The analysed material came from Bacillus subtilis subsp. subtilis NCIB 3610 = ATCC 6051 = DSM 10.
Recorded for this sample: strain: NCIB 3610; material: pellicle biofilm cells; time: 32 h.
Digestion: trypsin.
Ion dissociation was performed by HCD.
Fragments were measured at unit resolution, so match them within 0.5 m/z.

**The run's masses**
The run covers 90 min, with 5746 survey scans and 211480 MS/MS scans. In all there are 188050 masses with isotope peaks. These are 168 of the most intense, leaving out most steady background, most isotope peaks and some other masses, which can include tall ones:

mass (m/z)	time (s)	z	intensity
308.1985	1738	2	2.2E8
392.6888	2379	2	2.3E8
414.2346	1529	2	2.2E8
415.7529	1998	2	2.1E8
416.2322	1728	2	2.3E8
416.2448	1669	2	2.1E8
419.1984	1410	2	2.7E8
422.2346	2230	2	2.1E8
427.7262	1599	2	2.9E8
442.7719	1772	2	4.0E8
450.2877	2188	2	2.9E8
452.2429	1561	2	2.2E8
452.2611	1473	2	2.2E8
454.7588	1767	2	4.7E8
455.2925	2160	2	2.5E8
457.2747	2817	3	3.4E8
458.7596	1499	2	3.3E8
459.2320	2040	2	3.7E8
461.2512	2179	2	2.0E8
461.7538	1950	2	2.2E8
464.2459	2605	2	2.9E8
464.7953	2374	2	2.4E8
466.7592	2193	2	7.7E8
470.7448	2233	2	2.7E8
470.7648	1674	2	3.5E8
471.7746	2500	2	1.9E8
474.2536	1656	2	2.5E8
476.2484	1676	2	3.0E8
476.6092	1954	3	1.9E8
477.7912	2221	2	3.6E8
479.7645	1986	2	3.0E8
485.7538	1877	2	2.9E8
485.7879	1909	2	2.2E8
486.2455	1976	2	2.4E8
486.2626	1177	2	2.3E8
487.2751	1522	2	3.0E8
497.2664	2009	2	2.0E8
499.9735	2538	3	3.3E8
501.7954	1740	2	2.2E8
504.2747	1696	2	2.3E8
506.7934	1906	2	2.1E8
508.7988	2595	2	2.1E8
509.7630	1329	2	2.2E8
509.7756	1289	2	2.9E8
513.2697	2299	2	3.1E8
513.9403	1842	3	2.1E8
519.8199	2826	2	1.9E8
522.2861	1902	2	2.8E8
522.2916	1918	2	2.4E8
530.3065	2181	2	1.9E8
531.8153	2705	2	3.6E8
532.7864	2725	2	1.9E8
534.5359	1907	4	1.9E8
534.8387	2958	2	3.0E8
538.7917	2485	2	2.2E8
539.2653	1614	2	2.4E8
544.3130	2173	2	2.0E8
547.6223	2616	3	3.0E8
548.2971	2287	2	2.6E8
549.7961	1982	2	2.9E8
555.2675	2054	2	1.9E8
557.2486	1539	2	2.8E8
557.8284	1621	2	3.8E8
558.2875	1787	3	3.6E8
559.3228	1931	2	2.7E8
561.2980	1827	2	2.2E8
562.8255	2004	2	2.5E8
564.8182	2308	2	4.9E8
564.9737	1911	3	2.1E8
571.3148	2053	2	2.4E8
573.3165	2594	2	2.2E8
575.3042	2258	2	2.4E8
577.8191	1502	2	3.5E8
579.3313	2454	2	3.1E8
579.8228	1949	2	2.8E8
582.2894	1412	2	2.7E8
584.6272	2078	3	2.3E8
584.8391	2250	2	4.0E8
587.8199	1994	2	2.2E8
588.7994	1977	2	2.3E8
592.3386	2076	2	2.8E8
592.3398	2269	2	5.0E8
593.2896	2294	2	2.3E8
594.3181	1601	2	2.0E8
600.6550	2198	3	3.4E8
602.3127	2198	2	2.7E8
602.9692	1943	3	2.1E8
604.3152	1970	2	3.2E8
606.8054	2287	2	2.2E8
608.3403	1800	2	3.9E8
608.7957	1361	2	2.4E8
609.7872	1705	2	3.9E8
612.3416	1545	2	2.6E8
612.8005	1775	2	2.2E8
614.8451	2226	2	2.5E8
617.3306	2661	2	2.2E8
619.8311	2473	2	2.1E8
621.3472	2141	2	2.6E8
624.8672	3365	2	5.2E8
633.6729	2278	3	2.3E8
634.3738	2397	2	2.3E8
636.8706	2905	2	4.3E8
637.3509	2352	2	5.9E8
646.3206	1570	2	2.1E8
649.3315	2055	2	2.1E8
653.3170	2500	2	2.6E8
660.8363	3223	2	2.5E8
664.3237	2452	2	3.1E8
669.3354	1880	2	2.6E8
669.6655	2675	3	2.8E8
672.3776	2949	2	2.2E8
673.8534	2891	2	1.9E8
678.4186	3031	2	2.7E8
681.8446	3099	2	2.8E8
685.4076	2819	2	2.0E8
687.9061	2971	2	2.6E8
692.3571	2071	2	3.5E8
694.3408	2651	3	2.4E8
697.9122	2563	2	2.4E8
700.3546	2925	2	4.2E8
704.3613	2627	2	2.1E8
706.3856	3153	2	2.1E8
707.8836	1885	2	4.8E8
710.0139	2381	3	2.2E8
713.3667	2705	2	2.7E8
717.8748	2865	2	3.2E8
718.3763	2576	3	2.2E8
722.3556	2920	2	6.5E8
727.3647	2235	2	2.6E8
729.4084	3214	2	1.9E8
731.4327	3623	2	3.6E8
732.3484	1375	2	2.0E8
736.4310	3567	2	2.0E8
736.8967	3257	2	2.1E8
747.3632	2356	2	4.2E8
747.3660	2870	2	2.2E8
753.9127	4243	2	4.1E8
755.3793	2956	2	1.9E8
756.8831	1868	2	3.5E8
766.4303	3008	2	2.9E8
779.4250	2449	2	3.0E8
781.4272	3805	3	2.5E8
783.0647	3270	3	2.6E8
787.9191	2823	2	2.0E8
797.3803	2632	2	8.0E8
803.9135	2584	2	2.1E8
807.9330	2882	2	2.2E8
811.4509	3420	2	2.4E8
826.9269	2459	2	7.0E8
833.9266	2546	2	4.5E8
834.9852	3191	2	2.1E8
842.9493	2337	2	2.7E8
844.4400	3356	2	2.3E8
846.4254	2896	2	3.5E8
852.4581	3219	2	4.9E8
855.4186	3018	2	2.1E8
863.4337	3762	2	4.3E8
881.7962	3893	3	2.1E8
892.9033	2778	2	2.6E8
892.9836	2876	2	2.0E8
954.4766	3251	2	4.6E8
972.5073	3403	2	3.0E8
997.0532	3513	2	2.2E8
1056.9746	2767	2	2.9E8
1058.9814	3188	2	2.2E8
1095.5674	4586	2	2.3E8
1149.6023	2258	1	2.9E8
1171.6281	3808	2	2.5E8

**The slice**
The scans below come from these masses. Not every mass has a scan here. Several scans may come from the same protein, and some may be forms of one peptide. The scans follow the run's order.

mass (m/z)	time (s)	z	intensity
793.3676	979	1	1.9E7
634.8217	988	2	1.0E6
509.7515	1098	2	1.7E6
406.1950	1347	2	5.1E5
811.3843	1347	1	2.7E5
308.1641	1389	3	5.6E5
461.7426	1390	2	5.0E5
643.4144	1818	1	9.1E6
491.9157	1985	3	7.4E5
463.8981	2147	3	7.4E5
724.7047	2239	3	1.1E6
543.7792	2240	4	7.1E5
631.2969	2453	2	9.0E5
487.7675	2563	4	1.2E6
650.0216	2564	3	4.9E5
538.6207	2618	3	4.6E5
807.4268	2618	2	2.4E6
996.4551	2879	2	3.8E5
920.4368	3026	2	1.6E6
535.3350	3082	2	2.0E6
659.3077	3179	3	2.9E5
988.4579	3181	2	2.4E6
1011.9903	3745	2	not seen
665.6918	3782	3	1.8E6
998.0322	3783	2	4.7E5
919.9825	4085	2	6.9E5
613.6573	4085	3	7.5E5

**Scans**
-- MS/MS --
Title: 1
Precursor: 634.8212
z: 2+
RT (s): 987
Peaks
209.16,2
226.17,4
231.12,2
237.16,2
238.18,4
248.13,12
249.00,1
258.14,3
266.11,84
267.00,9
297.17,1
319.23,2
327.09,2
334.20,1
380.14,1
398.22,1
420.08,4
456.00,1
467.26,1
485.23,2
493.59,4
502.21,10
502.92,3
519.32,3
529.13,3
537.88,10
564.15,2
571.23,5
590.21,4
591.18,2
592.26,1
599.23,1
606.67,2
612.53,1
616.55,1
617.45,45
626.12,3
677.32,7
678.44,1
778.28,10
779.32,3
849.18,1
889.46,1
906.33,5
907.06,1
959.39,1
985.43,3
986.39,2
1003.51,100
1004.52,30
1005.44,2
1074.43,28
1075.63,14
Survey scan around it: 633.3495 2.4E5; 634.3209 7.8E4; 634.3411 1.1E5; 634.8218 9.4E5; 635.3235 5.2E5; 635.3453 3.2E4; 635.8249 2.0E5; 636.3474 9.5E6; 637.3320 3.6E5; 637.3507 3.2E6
Top hit: GHAPQTSAVTSGR
Estimated probability: 0.99
Source protein: Antilisterial bacteriocin subtilosin biosynthesis protein AlbE (albE, P71007)
Identified fragments:
- b3-H2O+, 248.13
- b3+, 266.11
- y3+, 319.23
- y4+, 420.08
- y10++ or y5-NH3+, 502.21
- y11++, 537.88
- a6+, 564.15
- y6+, 590.21
- y6+ isotope, 591.18
- y7+, 677.32
- y7+ isotope, 678.44
- y8+, 778.28
- y8+ isotope, 779.32
- y9+, 906.33
- y10-H2O+, 985.43
- y10+, 1003.51
- y10+ isotope, 1004.52
- y11+, 1074.43

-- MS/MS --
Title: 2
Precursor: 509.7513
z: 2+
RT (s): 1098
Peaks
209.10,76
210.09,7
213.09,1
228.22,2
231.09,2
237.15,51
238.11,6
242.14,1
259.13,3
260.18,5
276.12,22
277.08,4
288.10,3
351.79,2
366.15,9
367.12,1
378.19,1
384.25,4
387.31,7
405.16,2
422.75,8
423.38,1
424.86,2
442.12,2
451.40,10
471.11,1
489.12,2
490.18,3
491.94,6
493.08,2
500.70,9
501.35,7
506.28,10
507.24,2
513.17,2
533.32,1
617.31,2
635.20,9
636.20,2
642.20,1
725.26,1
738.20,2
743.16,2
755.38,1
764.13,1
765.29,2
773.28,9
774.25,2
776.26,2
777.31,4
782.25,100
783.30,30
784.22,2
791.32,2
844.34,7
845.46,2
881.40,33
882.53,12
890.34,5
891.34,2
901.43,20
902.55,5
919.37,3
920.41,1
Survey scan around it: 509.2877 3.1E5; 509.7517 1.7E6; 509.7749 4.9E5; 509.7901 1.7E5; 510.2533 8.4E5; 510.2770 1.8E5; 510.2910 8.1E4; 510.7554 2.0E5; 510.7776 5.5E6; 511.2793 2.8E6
Top hit: HVFETETR
Estimated probability: 0.99
Source protein: Antilisterial bacteriocin subtilosin biosynthesis protein AlbE (albE, P71007)
Identified fragments:
- a2+, 209.10
- b2+, 237.15
- y2-NH3+, 259.13
- y2+, 276.12
- b3-H2O+, 366.15
- b3-H2O+ isotope, 367.12
- b3+, 384.25
- y4-NH3+, 489.12
- parent-H2O++, 500.70
- y4+, 506.28
- y4+ isotope, 507.24
- y5+, 635.20
- y5+ isotope, 636.20
- b6+, 743.16
- y6-NH3+, 765.29
- y6+, 782.25
- y6+ isotope, 783.30
- b7+, 844.34
- b7+ isotope, 845.46
- y7+, 881.40
- y7+ isotope, 882.53

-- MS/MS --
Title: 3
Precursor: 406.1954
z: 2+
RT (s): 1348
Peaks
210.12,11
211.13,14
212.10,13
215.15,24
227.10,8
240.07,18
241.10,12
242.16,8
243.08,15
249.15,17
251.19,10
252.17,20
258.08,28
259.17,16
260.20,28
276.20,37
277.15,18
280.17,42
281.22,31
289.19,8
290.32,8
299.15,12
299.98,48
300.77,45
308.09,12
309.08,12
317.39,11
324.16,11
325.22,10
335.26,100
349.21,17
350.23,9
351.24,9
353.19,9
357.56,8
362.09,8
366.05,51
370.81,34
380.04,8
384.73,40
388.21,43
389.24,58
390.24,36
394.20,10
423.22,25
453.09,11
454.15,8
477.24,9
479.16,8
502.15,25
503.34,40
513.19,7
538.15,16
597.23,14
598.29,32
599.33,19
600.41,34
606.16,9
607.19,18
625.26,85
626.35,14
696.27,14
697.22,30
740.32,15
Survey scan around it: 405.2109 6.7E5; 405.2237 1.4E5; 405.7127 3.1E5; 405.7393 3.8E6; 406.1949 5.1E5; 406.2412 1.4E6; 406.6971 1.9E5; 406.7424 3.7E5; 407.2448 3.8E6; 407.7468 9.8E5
Top hit: DASDYIK
Estimated probability: 0.99
Source protein: Antilisterial bacteriocin subtilosin biosynthesis protein AlbE (albE, P71007)
Identified fragments:
- y2+, 260.20
- b4+, 389.24
- y3+, 423.22
- y4+, 538.15
- y5+, 625.26
- y5+ isotope, 626.35
- y6+, 696.27

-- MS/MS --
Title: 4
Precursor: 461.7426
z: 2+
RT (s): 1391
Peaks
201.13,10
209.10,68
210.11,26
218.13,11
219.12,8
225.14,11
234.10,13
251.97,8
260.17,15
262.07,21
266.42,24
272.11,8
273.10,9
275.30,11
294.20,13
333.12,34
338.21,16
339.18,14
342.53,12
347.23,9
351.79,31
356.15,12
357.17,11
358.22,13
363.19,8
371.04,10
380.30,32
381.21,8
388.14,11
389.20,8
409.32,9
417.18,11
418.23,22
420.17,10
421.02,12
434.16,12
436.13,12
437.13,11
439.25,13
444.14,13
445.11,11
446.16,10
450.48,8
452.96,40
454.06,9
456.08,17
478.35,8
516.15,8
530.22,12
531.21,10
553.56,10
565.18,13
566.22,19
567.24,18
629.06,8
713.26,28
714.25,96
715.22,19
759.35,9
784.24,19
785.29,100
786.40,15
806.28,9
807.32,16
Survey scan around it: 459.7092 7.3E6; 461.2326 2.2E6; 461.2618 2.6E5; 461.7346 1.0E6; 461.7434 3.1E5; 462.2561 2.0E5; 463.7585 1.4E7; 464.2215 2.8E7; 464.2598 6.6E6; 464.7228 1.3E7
Top hit: YGHSALFK
Estimated probability: 0.90
Source protein: Antilisterial bacteriocin subtilosin biosynthesis protein AlbE (albE, P71007)
Identified fragments:
- y2+, 294.20
- y6++, 351.79
- b3+, 358.22
- y7++, 380.30
- parent-H2O++, 452.96
- y4+, 478.35
- b5+, 516.15
- y5+, 565.18
- b6+, 629.06
- y7+, 759.35

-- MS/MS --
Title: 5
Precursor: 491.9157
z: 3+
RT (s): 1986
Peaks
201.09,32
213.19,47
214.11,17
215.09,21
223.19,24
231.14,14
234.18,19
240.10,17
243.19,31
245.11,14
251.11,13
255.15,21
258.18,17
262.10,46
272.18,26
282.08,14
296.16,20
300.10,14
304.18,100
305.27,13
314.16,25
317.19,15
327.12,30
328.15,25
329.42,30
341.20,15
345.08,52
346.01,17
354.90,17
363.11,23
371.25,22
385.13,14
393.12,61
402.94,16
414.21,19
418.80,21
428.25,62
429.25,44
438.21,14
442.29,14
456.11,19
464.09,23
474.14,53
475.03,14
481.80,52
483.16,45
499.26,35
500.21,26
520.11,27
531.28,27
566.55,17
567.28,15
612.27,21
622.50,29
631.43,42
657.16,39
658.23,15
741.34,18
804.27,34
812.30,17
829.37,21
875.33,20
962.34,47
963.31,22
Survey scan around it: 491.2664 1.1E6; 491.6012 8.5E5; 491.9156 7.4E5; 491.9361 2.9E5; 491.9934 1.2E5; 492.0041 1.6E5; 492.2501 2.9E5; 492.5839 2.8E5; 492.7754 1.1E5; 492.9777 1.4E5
Top hit: VLEAVSAFHTDER
Estimated probability: 0.99
Source protein: Antilisterial bacteriocin subtilosin biosynthesis protein AlbE (albE, P71007)
Identified fragments:
- b2+, 213.19
- b6++, 300.10
- y2+, 304.18
- a3+, 314.16
- y6++, 402.94
- y7++, 438.21
- y8++, 481.80
- y4+, 520.11
- y9++, 531.28
- y10++, 566.55
- y11++, 631.43
- y5+, 657.16
- y5+ isotope, 658.23
- y6+, 804.27
- y7+, 875.33
- y8+, 962.34
- y8+ isotope, 963.31

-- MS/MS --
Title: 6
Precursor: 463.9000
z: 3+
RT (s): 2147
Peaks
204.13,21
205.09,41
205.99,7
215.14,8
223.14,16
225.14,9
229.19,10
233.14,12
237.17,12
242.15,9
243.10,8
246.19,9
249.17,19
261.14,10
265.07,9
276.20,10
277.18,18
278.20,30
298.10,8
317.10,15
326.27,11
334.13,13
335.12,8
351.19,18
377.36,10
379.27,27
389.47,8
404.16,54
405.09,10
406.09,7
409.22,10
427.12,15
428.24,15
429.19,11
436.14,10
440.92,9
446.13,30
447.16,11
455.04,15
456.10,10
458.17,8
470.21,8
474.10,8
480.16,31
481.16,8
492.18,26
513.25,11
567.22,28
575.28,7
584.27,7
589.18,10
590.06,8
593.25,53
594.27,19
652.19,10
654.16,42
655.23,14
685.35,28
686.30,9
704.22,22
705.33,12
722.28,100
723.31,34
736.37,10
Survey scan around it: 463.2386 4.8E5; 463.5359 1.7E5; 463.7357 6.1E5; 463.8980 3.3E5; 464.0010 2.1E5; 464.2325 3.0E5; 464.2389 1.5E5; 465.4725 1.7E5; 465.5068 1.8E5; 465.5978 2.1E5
Top hit: KFTDPFSYSAAR
Estimated probability: 0.99
Source protein: Antilisterial bacteriocin subtilosin biosynthesis protein AlbE (albE, P71007)
Identified fragments:
- y2+, 246.19
- b2+, 276.20
- y3+, 317.10
- y4+, 404.16
- y4+ isotope, 405.09
- parent-H2O+++, 458.17
- b4-H2O+, 474.10
- b4+, 492.18
- y5+, 567.22
- b5+, 589.18
- y6+, 654.16
- y6+ isotope, 655.23
- b6+, 736.37

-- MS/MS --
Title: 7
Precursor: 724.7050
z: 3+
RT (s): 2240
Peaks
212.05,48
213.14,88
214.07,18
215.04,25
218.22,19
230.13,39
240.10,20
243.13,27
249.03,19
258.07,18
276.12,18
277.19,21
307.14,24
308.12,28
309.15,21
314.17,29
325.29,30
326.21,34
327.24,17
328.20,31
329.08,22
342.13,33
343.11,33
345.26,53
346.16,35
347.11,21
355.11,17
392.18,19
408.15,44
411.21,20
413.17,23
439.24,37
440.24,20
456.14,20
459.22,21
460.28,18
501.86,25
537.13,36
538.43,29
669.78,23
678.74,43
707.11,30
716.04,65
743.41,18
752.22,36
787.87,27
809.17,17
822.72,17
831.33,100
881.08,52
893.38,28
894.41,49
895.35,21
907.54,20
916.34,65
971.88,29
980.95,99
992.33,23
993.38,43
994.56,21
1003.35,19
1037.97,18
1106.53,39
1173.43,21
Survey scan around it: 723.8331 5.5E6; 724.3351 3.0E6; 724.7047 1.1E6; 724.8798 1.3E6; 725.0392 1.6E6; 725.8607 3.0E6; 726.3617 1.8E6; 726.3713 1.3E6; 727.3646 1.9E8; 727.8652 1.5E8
Relative to scan 5, this peptide measures about 698.37 Da heavier. The peaks in common include that scan's b2+. Shifted by that mass, divided by the ion's charge: that scan's y6++ to 752.22 (y12++ here), y7++ to 787.87 (y13++ here), y8++ to 831.33 (y14++ here), y11++ to 980.95 (y17++ here).
Top hit: VLEAVSAFHTDERELEQAK
Estimated probability: 0.99
Source protein: Antilisterial bacteriocin subtilosin biosynthesis protein AlbE (albE, P71007)
Identified fragments:
- b2+, 213.14
- y2+, 218.22
- a3+, 314.17
- y3-H2O+, 328.20
- b3+, 342.13
- b4+, 413.17
- y8++ or y12+++, 501.86
- y11++, 678.74
- y12++, 752.22
- y13++, 787.87
- y14++, 831.33
- y16++, 916.34
- y17++, 980.95

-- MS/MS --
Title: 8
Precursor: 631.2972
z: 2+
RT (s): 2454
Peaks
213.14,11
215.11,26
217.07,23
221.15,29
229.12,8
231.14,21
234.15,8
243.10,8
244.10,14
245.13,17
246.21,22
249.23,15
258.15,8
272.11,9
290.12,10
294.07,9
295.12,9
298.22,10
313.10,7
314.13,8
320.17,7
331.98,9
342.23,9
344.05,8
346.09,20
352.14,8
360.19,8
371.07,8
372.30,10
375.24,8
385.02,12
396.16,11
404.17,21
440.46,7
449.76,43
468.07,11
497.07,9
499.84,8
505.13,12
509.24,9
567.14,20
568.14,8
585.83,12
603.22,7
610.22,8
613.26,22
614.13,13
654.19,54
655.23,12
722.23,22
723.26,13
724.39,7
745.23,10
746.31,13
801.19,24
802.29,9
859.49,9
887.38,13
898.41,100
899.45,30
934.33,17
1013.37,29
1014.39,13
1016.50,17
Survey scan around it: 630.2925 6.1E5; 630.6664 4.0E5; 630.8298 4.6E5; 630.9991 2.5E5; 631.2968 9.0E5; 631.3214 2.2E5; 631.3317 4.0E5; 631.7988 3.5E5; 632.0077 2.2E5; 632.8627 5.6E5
Compared with scan 6, this peptide measures about 128.10 Da lighter. The peaks in common include scan 6's y2+, y4+, y5+ and y6+.
Top hit: FTDPFSYSAAR
Estimated probability: 0.99
Source protein: Antilisterial bacteriocin subtilosin biosynthesis protein AlbE (albE, P71007)
Identified fragments:
- a2+, 221.15
- y2-NH3+, 229.12
- b2-H2O+, 231.14
- y2+, 246.21
- b2+, 249.23
- b3-H2O+, 346.09
- y4+, 404.17
- y8++, 449.76
- y5+, 567.14
- y5+ isotope, 568.14
- y6+, 654.19
- y6+ isotope, 655.23
- y7+, 801.19
- y7+ isotope, 802.29
- y8+, 898.41
- y8+ isotope, 899.45
- y9+, 1013.37
- y9+ isotope, 1014.39
- b9+, 1016.50

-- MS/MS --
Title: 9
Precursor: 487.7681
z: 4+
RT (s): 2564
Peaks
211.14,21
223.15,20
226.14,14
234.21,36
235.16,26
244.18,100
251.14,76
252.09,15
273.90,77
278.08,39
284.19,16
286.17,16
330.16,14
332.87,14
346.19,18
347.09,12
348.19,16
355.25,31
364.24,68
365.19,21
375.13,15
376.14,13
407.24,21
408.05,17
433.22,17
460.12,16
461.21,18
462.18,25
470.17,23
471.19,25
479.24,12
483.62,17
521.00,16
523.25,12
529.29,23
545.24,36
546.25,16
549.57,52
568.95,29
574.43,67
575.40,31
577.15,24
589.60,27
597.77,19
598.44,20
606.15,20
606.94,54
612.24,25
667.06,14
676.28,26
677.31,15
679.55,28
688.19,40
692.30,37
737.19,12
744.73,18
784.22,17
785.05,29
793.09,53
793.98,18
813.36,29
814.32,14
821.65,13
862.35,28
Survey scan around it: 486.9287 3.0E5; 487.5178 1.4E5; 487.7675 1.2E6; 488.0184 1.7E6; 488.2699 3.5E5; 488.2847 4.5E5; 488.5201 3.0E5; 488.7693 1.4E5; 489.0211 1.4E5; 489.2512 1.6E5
Top hit: LIHPLYNGNLHVDALMK
Estimated probability: 0.99
Source protein: Antilisterial bacteriocin subtilosin biosynthesis protein AlbE (albE, P71007)
Identified fragments:
- y2+, 278.08
- b3-H2O+, 346.19
- b3+, 364.24
- b3+ isotope, 365.19
- a4+, 433.22
- b4+, 461.21
- y4+, 462.18
- y9++, 521.00
- y10++, 549.57
- y5+, 577.15
- y6+, 676.28
- y6+ isotope, 677.31
- y12++, 688.19
- y14++, 793.09
- y7+, 813.36
- y7+ isotope, 814.32

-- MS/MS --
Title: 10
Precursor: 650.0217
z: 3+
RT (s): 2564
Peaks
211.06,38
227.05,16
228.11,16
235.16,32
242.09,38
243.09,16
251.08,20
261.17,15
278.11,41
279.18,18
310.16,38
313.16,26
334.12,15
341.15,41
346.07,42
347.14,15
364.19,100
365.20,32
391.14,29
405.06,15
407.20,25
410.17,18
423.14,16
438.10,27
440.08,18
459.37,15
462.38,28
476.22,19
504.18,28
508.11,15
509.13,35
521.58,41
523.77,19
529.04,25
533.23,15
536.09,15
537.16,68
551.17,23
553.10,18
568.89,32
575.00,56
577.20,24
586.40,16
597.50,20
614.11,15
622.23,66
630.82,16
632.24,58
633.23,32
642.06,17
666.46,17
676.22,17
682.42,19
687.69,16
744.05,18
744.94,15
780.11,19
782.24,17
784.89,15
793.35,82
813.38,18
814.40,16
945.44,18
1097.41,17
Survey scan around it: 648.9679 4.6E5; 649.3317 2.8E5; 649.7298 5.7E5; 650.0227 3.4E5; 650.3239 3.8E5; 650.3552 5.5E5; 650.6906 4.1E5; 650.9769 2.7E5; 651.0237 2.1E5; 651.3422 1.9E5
Same neutral mass as scan 9, in a different charge state and at about the same time. The peaks in common include scan 9's b3+, y2+, y4+, y5+, y6+, y7+ and y14++.
Top hit: LIHPLYNGNLHVDALMK
Estimated probability: 0.99
Source protein: Antilisterial bacteriocin subtilosin biosynthesis protein AlbE (albE, P71007)
Identified fragments:
- b2+, 227.05
- y2-NH3+, 261.17
- y2+, 278.11
- b3+, 364.19
- b3+ isotope, 365.20
- y3+, 391.14
- y7++, 407.20
- y4+, 462.38
- y14+++, 529.04
- y15+++, 575.00
- y5+, 577.20
- y6+, 676.22
- y12++, 687.69
- b13++, 744.05
- y14++, 793.35
- y7+, 813.38
- y10+, 1097.41

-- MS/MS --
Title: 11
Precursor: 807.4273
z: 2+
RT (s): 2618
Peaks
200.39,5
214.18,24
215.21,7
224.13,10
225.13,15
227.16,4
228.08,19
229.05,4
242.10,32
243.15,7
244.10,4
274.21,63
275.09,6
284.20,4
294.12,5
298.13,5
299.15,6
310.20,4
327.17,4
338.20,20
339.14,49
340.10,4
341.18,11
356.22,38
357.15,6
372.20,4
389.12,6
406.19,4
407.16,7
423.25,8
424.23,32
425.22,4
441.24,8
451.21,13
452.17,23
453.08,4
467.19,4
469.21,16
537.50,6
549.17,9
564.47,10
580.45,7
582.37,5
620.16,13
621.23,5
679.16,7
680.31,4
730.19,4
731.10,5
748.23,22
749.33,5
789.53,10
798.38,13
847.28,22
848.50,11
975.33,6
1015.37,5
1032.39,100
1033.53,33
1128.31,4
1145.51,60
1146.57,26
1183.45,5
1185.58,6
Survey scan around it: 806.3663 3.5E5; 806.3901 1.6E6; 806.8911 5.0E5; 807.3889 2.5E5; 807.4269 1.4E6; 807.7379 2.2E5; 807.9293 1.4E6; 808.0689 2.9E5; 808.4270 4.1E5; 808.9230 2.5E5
Top hit: QLNILGQVQAC(+57.02)DVR
Estimated probability: 0.99
Source protein: Antilisterial bacteriocin subtilosin biosynthesis protein AlbE (albE, P71007)
Identified fragments:
- a2+, 214.18
- b2-H2O+, 224.13
- b2-NH3+, 225.13
- b2+, 242.10
- y2+, 274.21
- b3-H2O+, 338.20
- b3-NH3+, 339.14
- b3+, 356.22
- b3+ isotope, 357.15
- y3-NH3+, 372.20
- y3+, 389.12
- y7++, 424.23
- a4+, 441.24
- b4-H2O+, 451.21
- b4-NH3+, 452.17
- b4-NH3+ isotope, 453.08
- b4+, 469.21
- y4+, 549.17
- y10-H2O++ or b5-H2O+, 564.47
- b5+, 582.37
- y5+, 620.16
- y6-H2O+, 730.19
- y6+, 748.23
- parent-H2O++, 798.38
- y7+, 847.28
- y8+, 975.33
- y9-NH3+, 1015.37
- y9+, 1032.39
- y9+ isotope, 1033.53
- y10+, 1145.51
- y10+ isotope, 1146.57

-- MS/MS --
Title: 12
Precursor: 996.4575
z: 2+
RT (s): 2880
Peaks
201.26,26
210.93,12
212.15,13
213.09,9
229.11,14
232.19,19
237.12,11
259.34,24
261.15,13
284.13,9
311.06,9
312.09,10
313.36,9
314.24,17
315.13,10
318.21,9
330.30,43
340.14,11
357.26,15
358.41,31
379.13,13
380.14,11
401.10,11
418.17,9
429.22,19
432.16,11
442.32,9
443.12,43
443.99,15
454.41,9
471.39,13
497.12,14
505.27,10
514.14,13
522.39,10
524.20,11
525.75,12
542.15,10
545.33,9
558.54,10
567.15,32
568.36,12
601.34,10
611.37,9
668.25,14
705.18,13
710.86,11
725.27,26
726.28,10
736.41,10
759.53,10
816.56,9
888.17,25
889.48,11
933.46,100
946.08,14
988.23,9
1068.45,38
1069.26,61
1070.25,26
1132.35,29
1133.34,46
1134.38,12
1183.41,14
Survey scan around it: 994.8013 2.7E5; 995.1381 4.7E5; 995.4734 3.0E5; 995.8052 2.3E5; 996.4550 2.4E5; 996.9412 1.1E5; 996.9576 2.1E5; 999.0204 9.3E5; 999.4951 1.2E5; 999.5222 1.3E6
Top hit: LAEEVFGNPM(+15.99)YGTGMFGR
Estimated probability: 0.99
Source protein: Antilisterial bacteriocin subtilosin biosynthesis protein AlbE (albE, P71007)
Identified fragments:
- y2+, 232.19
- b3+, 314.24
- y3+, 379.13
- b4+, 443.12
- b4+ isotope, 443.99
- a5+, 514.14
- b5-H2O+, 524.20
- b5+, 542.15
- y5+, 567.15
- y6+, 668.25
- y7+, 725.27
- y7+ isotope, 726.28
- y8+, 888.17
- y10+, 1132.35

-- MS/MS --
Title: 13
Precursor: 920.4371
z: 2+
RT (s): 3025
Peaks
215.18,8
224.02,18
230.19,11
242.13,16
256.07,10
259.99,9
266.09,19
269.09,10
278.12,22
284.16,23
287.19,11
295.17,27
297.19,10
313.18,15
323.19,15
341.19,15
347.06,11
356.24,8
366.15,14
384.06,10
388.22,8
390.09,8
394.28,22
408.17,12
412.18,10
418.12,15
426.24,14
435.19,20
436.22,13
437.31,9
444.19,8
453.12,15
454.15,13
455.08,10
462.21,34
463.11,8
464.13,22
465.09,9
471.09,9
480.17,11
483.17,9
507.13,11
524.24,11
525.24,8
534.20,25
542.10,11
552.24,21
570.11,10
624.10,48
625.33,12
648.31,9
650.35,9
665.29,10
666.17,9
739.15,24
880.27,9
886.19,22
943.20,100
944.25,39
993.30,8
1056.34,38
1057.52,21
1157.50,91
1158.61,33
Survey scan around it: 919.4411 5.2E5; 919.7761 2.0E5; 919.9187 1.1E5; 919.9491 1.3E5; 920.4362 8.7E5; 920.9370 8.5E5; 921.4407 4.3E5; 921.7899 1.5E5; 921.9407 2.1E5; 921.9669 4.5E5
Top hit: SAAGPSVLTLGFDC(+57.02)GEMK
Estimated probability: 0.99
Source protein: Antilisterial bacteriocin subtilosin biosynthesis protein AlbE (albE, P71007)
Identified fragments:
- y2-H2O+, 259.99
- b4-H2O+, 269.09
- y2+, 278.12
- b5-H2O+, 366.15
- b5+, 384.06
- y3-NH3+, 390.09
- b6-H2O+, 453.12
- y4+, 464.13
- y4+ isotope, 465.09
- b6+, 471.09
- a7+, 542.10
- b7-H2O+, 552.24
- b7+, 570.11
- y5+, 624.10
- b8-H2O+, 665.29
- y6+, 739.15
- y7+, 886.19
- y8+, 943.20
- y8+ isotope, 944.25
- y9+, 1056.34
- y9+ isotope, 1057.52
- y10+, 1157.50
- y10+ isotope, 1158.61

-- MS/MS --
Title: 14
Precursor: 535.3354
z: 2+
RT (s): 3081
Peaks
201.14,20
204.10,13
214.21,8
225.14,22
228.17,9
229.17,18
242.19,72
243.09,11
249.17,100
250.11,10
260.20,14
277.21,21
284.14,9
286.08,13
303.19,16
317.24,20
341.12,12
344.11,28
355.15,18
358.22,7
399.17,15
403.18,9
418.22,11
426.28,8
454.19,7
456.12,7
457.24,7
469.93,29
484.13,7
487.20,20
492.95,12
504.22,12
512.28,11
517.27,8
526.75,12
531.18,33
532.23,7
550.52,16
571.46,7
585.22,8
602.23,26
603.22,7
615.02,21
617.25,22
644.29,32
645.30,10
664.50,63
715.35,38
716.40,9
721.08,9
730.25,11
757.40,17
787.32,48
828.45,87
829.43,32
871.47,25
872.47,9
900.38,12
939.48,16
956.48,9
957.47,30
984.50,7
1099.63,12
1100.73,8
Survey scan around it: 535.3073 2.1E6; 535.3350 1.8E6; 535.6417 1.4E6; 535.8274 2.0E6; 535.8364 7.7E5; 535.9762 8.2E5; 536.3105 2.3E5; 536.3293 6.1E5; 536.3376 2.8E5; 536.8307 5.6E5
Top hit: IQLIDGLLGK
Estimated probability: 0.99
Source protein: Antilisterial bacteriocin subtilosin biosynthesis protein AlbE (albE, P71007)
Identified fragments:
- y2+, 204.10
- a2+, 214.21
- b2-NH3+, 225.14
- b2+, 242.19
- y3+, 317.24
- b3+, 355.15
- y7++, 358.22
- y5+, 487.20
- y6-NH3+, 585.22
- y6+, 602.23
- y6+ isotope, 603.22
- y7+, 715.35
- y7+ isotope, 716.40
- y8+, 828.45
- y8+ isotope, 829.43
- y9-NH3+, 939.48
- y9+, 956.48

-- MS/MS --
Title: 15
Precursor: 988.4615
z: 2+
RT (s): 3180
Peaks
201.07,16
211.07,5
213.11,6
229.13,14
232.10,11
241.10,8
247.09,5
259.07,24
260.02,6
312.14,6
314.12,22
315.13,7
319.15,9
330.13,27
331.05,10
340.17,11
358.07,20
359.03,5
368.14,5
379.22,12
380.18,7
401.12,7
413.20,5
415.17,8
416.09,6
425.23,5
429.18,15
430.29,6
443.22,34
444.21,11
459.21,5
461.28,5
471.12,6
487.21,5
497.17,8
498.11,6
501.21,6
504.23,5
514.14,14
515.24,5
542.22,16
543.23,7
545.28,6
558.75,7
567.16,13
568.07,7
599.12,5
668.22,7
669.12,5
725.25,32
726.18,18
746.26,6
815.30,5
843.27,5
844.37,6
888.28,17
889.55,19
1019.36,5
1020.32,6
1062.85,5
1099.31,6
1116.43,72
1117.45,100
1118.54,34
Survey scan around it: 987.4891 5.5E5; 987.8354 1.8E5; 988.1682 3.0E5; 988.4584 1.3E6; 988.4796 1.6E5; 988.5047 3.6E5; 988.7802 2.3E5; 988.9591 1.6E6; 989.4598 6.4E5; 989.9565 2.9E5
Compared with scan 12, this peptide measures about 15.99 Da lighter. Recurring here: scan 12's b4+, b5+, y2+, y3+, y5+, y6+, y7+ and y8+. Moved by the same mass: that scan's y10+ to 1116.43.
Top hit: LAEEVFGNPMYGTGMFGR
Estimated probability: 0.99
Source protein: Antilisterial bacteriocin subtilosin biosynthesis protein AlbE (albE, P71007)
Identified fragments:
- y2+, 232.10
- b3+, 314.12
- y3+, 379.22
- a4+, 415.17
- b4-H2O+, 425.23
- b4+, 443.22
- b4+ isotope, 444.21
- a5+, 514.14
- b5+, 542.22
- b5+ isotope, 543.23
- y10++, 558.75
- y5+, 567.16
- y6+, 668.22
- y7+, 725.25
- y7+ isotope, 726.18
- b7+, 746.26
- b8-NH3+, 843.27
- y8+, 888.28
- y9+, 1019.36
- y10+, 1116.43

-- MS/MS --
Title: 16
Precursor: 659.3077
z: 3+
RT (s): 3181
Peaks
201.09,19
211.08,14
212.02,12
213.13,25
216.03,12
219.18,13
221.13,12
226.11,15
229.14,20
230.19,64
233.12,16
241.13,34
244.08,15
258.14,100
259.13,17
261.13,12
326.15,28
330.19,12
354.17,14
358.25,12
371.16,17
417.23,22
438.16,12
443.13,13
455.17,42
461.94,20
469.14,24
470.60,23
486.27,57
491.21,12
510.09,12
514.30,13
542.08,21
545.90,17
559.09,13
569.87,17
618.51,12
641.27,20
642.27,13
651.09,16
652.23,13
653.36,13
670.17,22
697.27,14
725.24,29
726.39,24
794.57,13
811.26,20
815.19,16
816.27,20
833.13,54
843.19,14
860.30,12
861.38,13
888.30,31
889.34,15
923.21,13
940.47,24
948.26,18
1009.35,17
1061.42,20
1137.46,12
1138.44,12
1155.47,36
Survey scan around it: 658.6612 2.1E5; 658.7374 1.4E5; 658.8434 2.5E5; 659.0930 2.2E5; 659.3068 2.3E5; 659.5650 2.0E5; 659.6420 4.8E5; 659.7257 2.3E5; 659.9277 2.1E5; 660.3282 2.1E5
The same neutral mass as scan 15, at another charge and at about the same time. The peaks in common include scan 15's b4+, b5+, y7+, y8+ and y10++.
Top hit: LAEEVFGNPMYGTGMFGR
Estimated probability: 0.90
Source protein: Antilisterial bacteriocin subtilosin biosynthesis protein AlbE (albE, P71007)
Identified fragments:
- b4+, 443.13
- y4+, 510.09
- b5+, 542.08
- y10++, 559.09
- y7+, 725.24
- b8+, 860.30
- y8+, 888.30
- y8+ isotope, 889.34

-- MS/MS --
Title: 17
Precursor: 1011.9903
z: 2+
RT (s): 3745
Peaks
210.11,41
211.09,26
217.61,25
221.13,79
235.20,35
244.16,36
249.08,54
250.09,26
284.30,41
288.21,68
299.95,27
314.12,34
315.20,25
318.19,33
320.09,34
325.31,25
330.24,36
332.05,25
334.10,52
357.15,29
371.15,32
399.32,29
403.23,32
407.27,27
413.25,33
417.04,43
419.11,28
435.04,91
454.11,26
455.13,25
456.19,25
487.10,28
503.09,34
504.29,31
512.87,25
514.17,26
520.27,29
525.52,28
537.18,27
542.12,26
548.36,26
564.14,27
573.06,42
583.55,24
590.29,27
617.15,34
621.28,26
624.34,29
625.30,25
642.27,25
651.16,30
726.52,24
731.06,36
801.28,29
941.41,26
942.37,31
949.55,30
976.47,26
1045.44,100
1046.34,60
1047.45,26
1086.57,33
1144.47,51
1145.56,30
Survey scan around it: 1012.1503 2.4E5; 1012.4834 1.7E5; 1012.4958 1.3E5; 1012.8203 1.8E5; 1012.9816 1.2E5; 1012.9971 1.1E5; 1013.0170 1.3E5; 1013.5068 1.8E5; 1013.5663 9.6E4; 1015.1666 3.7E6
Top hit: TFADLSFPSSLSFEAFEK
Estimated probability: 0.90
Source protein: Antilisterial bacteriocin subtilosin biosynthesis protein AlbE (albE, P71007)
Identified fragments:
- a2+, 221.13
- b2+, 249.08
- b3+, 320.09
- a4+, 407.27
- b4-H2O+, 417.04
- b4+, 435.04
- a5+ or y9-H2O++, 520.27
- b5+, 548.36
- y10++, 573.06
- b6-H2O+, 617.15
- y11++, 621.28
- y10+, 1144.47
- y10+ isotope, 1145.56

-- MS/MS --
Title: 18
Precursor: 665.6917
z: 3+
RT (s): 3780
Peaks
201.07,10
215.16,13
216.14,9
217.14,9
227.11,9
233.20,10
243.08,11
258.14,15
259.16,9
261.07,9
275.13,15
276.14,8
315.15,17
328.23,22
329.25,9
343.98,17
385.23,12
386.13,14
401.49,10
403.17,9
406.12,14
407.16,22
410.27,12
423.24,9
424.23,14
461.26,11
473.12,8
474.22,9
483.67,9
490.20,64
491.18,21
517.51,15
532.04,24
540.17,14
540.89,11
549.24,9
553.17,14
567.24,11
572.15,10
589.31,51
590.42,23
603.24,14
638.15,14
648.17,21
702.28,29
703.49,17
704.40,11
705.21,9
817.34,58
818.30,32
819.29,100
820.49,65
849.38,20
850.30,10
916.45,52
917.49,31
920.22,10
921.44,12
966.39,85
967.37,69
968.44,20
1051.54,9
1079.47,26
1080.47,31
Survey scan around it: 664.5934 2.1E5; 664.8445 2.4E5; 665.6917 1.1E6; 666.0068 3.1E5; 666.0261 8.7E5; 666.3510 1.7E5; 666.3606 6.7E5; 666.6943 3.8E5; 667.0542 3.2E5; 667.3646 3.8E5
Top hit: RFLDATDFIVDLVSQQK
Estimated probability: 0.99
Source protein: Antilisterial bacteriocin subtilosin biosynthesis protein AlbE (albE, P71007)
Identified fragments:
- y2+, 275.13
- y3-NH3+, 386.13
- y3+, 403.17
- b7++, 410.27
- y4-NH3+, 473.12
- b8++, 483.67
- y4+, 490.20
- y4+ isotope, 491.18
- b9++, 540.17
- y5+, 589.31
- y5+ isotope, 590.42
- b5+, 603.24
- y6+, 702.28
- y7+, 817.34
- y7+ isotope, 818.30
- b7+, 819.29
- b7+ isotope, 820.49
- y8+, 916.45
- y8+ isotope, 917.49
- y16++, 920.22
- b8+, 966.39
- b9+, 1079.47

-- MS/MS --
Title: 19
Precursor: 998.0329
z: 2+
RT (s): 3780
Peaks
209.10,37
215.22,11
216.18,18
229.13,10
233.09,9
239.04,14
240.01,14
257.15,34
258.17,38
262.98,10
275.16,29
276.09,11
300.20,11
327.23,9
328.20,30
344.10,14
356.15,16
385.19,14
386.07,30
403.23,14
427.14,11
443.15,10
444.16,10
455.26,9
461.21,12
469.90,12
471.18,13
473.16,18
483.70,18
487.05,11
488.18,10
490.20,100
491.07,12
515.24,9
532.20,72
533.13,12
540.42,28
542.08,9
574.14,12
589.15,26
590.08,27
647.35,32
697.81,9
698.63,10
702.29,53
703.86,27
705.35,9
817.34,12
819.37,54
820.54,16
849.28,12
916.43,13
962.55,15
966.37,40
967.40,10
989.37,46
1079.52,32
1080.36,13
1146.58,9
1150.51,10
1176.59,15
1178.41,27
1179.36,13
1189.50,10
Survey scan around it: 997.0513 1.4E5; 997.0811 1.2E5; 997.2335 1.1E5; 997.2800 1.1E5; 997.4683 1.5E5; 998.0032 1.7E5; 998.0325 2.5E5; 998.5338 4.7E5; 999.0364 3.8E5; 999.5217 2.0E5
The same neutral mass as scan 18, in a different charge state and at about the same time. Shared peaks include scan 18's b8+, b9+, y2+, y3+, y4+, y6+, y7+ and y8+.
Top hit: RFLDATDFIVDLVSQQK
Estimated probability: 0.99
Source protein: Antilisterial bacteriocin subtilosin biosynthesis protein AlbE (albE, P71007)
Identified fragments:
- y2-H2O+, 257.15
- y2+, 275.16
- y3-H2O+, 385.19
- y3+, 403.23
- y4-NH3+, 473.16
- y4+, 490.20
- y4+ isotope, 491.07
- b4-NH3+ or y9++, 515.24
- b4+, 532.20
- b4+ isotope, 533.13
- y5+ or y10++, 589.15
- b11++, 647.35
- y6+, 702.29
- y7+, 817.34
- b7+, 819.37
- b7+ isotope, 820.54
- y8+, 916.43
- b8+, 966.37
- b8+ isotope, 967.40
- parent-H2O++, 989.37
- b9+, 1079.52
- b9+ isotope, 1080.36
- a10+, 1150.51
- y10+, 1176.59
- b10+, 1178.41
- b10+ isotope, 1179.36

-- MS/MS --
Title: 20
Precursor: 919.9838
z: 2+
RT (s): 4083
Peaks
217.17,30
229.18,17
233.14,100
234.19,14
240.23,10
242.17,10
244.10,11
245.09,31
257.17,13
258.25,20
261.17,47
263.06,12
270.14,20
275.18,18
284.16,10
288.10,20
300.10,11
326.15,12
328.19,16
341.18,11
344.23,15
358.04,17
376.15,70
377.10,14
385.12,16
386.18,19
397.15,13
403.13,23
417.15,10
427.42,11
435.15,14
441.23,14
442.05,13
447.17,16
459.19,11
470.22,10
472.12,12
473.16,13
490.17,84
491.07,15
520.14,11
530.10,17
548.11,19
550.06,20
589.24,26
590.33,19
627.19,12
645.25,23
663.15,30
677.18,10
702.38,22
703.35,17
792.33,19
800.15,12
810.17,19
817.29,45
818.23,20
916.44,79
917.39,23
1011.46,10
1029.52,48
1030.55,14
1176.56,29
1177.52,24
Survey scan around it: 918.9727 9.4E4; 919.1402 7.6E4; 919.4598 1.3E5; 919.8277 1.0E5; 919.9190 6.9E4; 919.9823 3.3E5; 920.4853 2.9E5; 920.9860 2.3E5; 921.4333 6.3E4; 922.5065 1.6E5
Compared with scan 19, the neutral mass is about 156.10 Da lighter. Recurring here: scan 19's y2+, y3+, y4+, y6+, y7+, y8+ and y10+. Shifted by that mass: scan 19's b4+ to 376.15 (b3+ here), b7+ to 663.15 (b6+ here), b8+ to 810.17 (b7+ here).
Top hit: FLDATDFIVDLVSQQK
Estimated probability: 0.99
Source protein: Antilisterial bacteriocin subtilosin biosynthesis protein AlbE (albE, P71007)
Identified fragments:
- a2+, 233.14
- y2-H2O+, 257.17
- b2+, 261.17
- y2+, 275.18
- b3-H2O+, 358.04
- b3+, 376.15
- b3+ isotope, 377.10
- y3-H2O+, 385.12
- y3+, 403.13
- b4+, 447.17
- y4-NH3+, 473.16
- y4+, 490.17
- y4+ isotope, 491.07
- a5+, 520.14
- b5-H2O+, 530.10
- b5+, 548.11
- y5+, 589.24
- b6-H2O+, 645.25
- b6+, 663.15
- y6+, 702.38
- b7-H2O+, 792.33
- b7+, 810.17
- y7+, 817.29
- y7+ isotope, 818.23
- y8+, 916.44
- y8+ isotope, 917.39
- y9-H2O+, 1011.46
- y9+, 1029.52
- y9+ isotope, 1030.55
- y10+, 1176.56
- y10+ isotope, 1177.52

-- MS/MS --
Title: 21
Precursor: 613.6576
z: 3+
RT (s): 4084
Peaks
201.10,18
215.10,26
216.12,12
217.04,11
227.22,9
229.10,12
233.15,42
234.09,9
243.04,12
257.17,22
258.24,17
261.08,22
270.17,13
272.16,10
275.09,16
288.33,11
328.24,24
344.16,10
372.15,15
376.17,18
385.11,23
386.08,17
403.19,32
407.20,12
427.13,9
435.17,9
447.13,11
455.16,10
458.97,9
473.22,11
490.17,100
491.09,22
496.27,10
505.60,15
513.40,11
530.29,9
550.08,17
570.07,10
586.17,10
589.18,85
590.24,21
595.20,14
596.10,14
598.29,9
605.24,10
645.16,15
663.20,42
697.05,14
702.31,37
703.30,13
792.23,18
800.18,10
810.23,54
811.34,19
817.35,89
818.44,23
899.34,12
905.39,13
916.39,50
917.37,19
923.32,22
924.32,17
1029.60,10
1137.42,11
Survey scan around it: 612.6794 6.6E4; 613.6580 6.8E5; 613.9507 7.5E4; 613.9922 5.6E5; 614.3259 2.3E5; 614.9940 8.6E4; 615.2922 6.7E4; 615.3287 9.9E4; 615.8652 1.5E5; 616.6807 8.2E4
The same neutral mass as scan 20, in a different charge state and at about the same time. Recurring here: that scan's y2+, y3+, y4+, y5+, y6+, y7+, y8+ and y9+.
Top hit: FLDATDFIVDLVSQQK
Estimated probability: 0.99
Source protein: Antilisterial bacteriocin subtilosin biosynthesis protein AlbE (albE, P71007)
Identified fragments:
- a2+, 233.15
- b2-H2O+, 243.04
- b2+, 261.08
- y2+, 275.09
- b3+, 376.17
- y3-H2O+, 385.11
- y3+, 403.19
- b4+, 447.13
- y8++, 458.97
- y4+, 490.17
- y4+ isotope, 491.09
- y5+, 589.18
- y5+ isotope, 590.24
- b6-H2O+, 645.16
- b6+, 663.20
- y12++, 697.05
- y6+, 702.31
- y6+ isotope, 703.30
- b7-H2O+, 792.23
- b7+, 810.23
- b7+ isotope, 811.34
- y7+, 817.35
- y7+ isotope, 818.44
- b8-H2O+, 905.39
- y8+, 916.39
- y8+ isotope, 917.37
- b8+, 923.32
- y9+, 1029.60
- b10+, 1137.42

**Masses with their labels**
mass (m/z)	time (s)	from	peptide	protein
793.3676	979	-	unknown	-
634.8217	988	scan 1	GHAPQTSAVTSGR	albE
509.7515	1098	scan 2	HVFETETR	albE
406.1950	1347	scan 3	DASDYIK	albE
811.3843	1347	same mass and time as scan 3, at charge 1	DASDYIK	albE
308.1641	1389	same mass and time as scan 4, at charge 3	YGHSALFK	albE
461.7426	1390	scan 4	YGHSALFK	albE
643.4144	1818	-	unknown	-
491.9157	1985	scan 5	VLEAVSAFHTDER	albE
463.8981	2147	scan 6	KFTDPFSYSAAR	albE
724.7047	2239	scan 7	VLEAVSAFHTDERELEQAK	albE
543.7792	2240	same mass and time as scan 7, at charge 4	VLEAVSAFHTDERELEQAK	albE
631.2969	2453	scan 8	FTDPFSYSAAR	albE
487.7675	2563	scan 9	LIHPLYNGNLHVDALMK	albE
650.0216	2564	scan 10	LIHPLYNGNLHVDALMK	albE
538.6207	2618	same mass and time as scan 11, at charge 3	QLNILGQVQAC(+57.02)DVR	albE
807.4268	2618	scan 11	QLNILGQVQAC(+57.02)DVR	albE
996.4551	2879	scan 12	LAEEVFGNPM(+15.99)YGTGMFGR	albE
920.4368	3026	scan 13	SAAGPSVLTLGFDC(+57.02)GEMK	albE
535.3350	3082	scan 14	IQLIDGLLGK	albE
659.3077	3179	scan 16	LAEEVFGNPMYGTGMFGR	albE
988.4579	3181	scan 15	LAEEVFGNPMYGTGMFGR	albE
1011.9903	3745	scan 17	TFADLSFPSSLSFEAFEK	albE
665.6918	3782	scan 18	RFLDATDFIVDLVSQQK	albE
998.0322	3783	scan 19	RFLDATDFIVDLVSQQK	albE
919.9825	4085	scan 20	FLDATDFIVDLVSQQK	albE
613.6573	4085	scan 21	FLDATDFIVDLVSQQK	albE

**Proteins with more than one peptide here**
- Scans 1, 2, 3, 4, 5, 6, 7, 8, 9, 10, 11, 12, 13, 14, 15, 16, 17, 18, 19, 20 and 21: 16 peptides of Antilisterial bacteriocin subtilosin biosynthesis protein AlbE (albE, P71007). These scans cover residues 79-113, 125-154, 165-208, 214-264 and 305-323 of its 386 residues.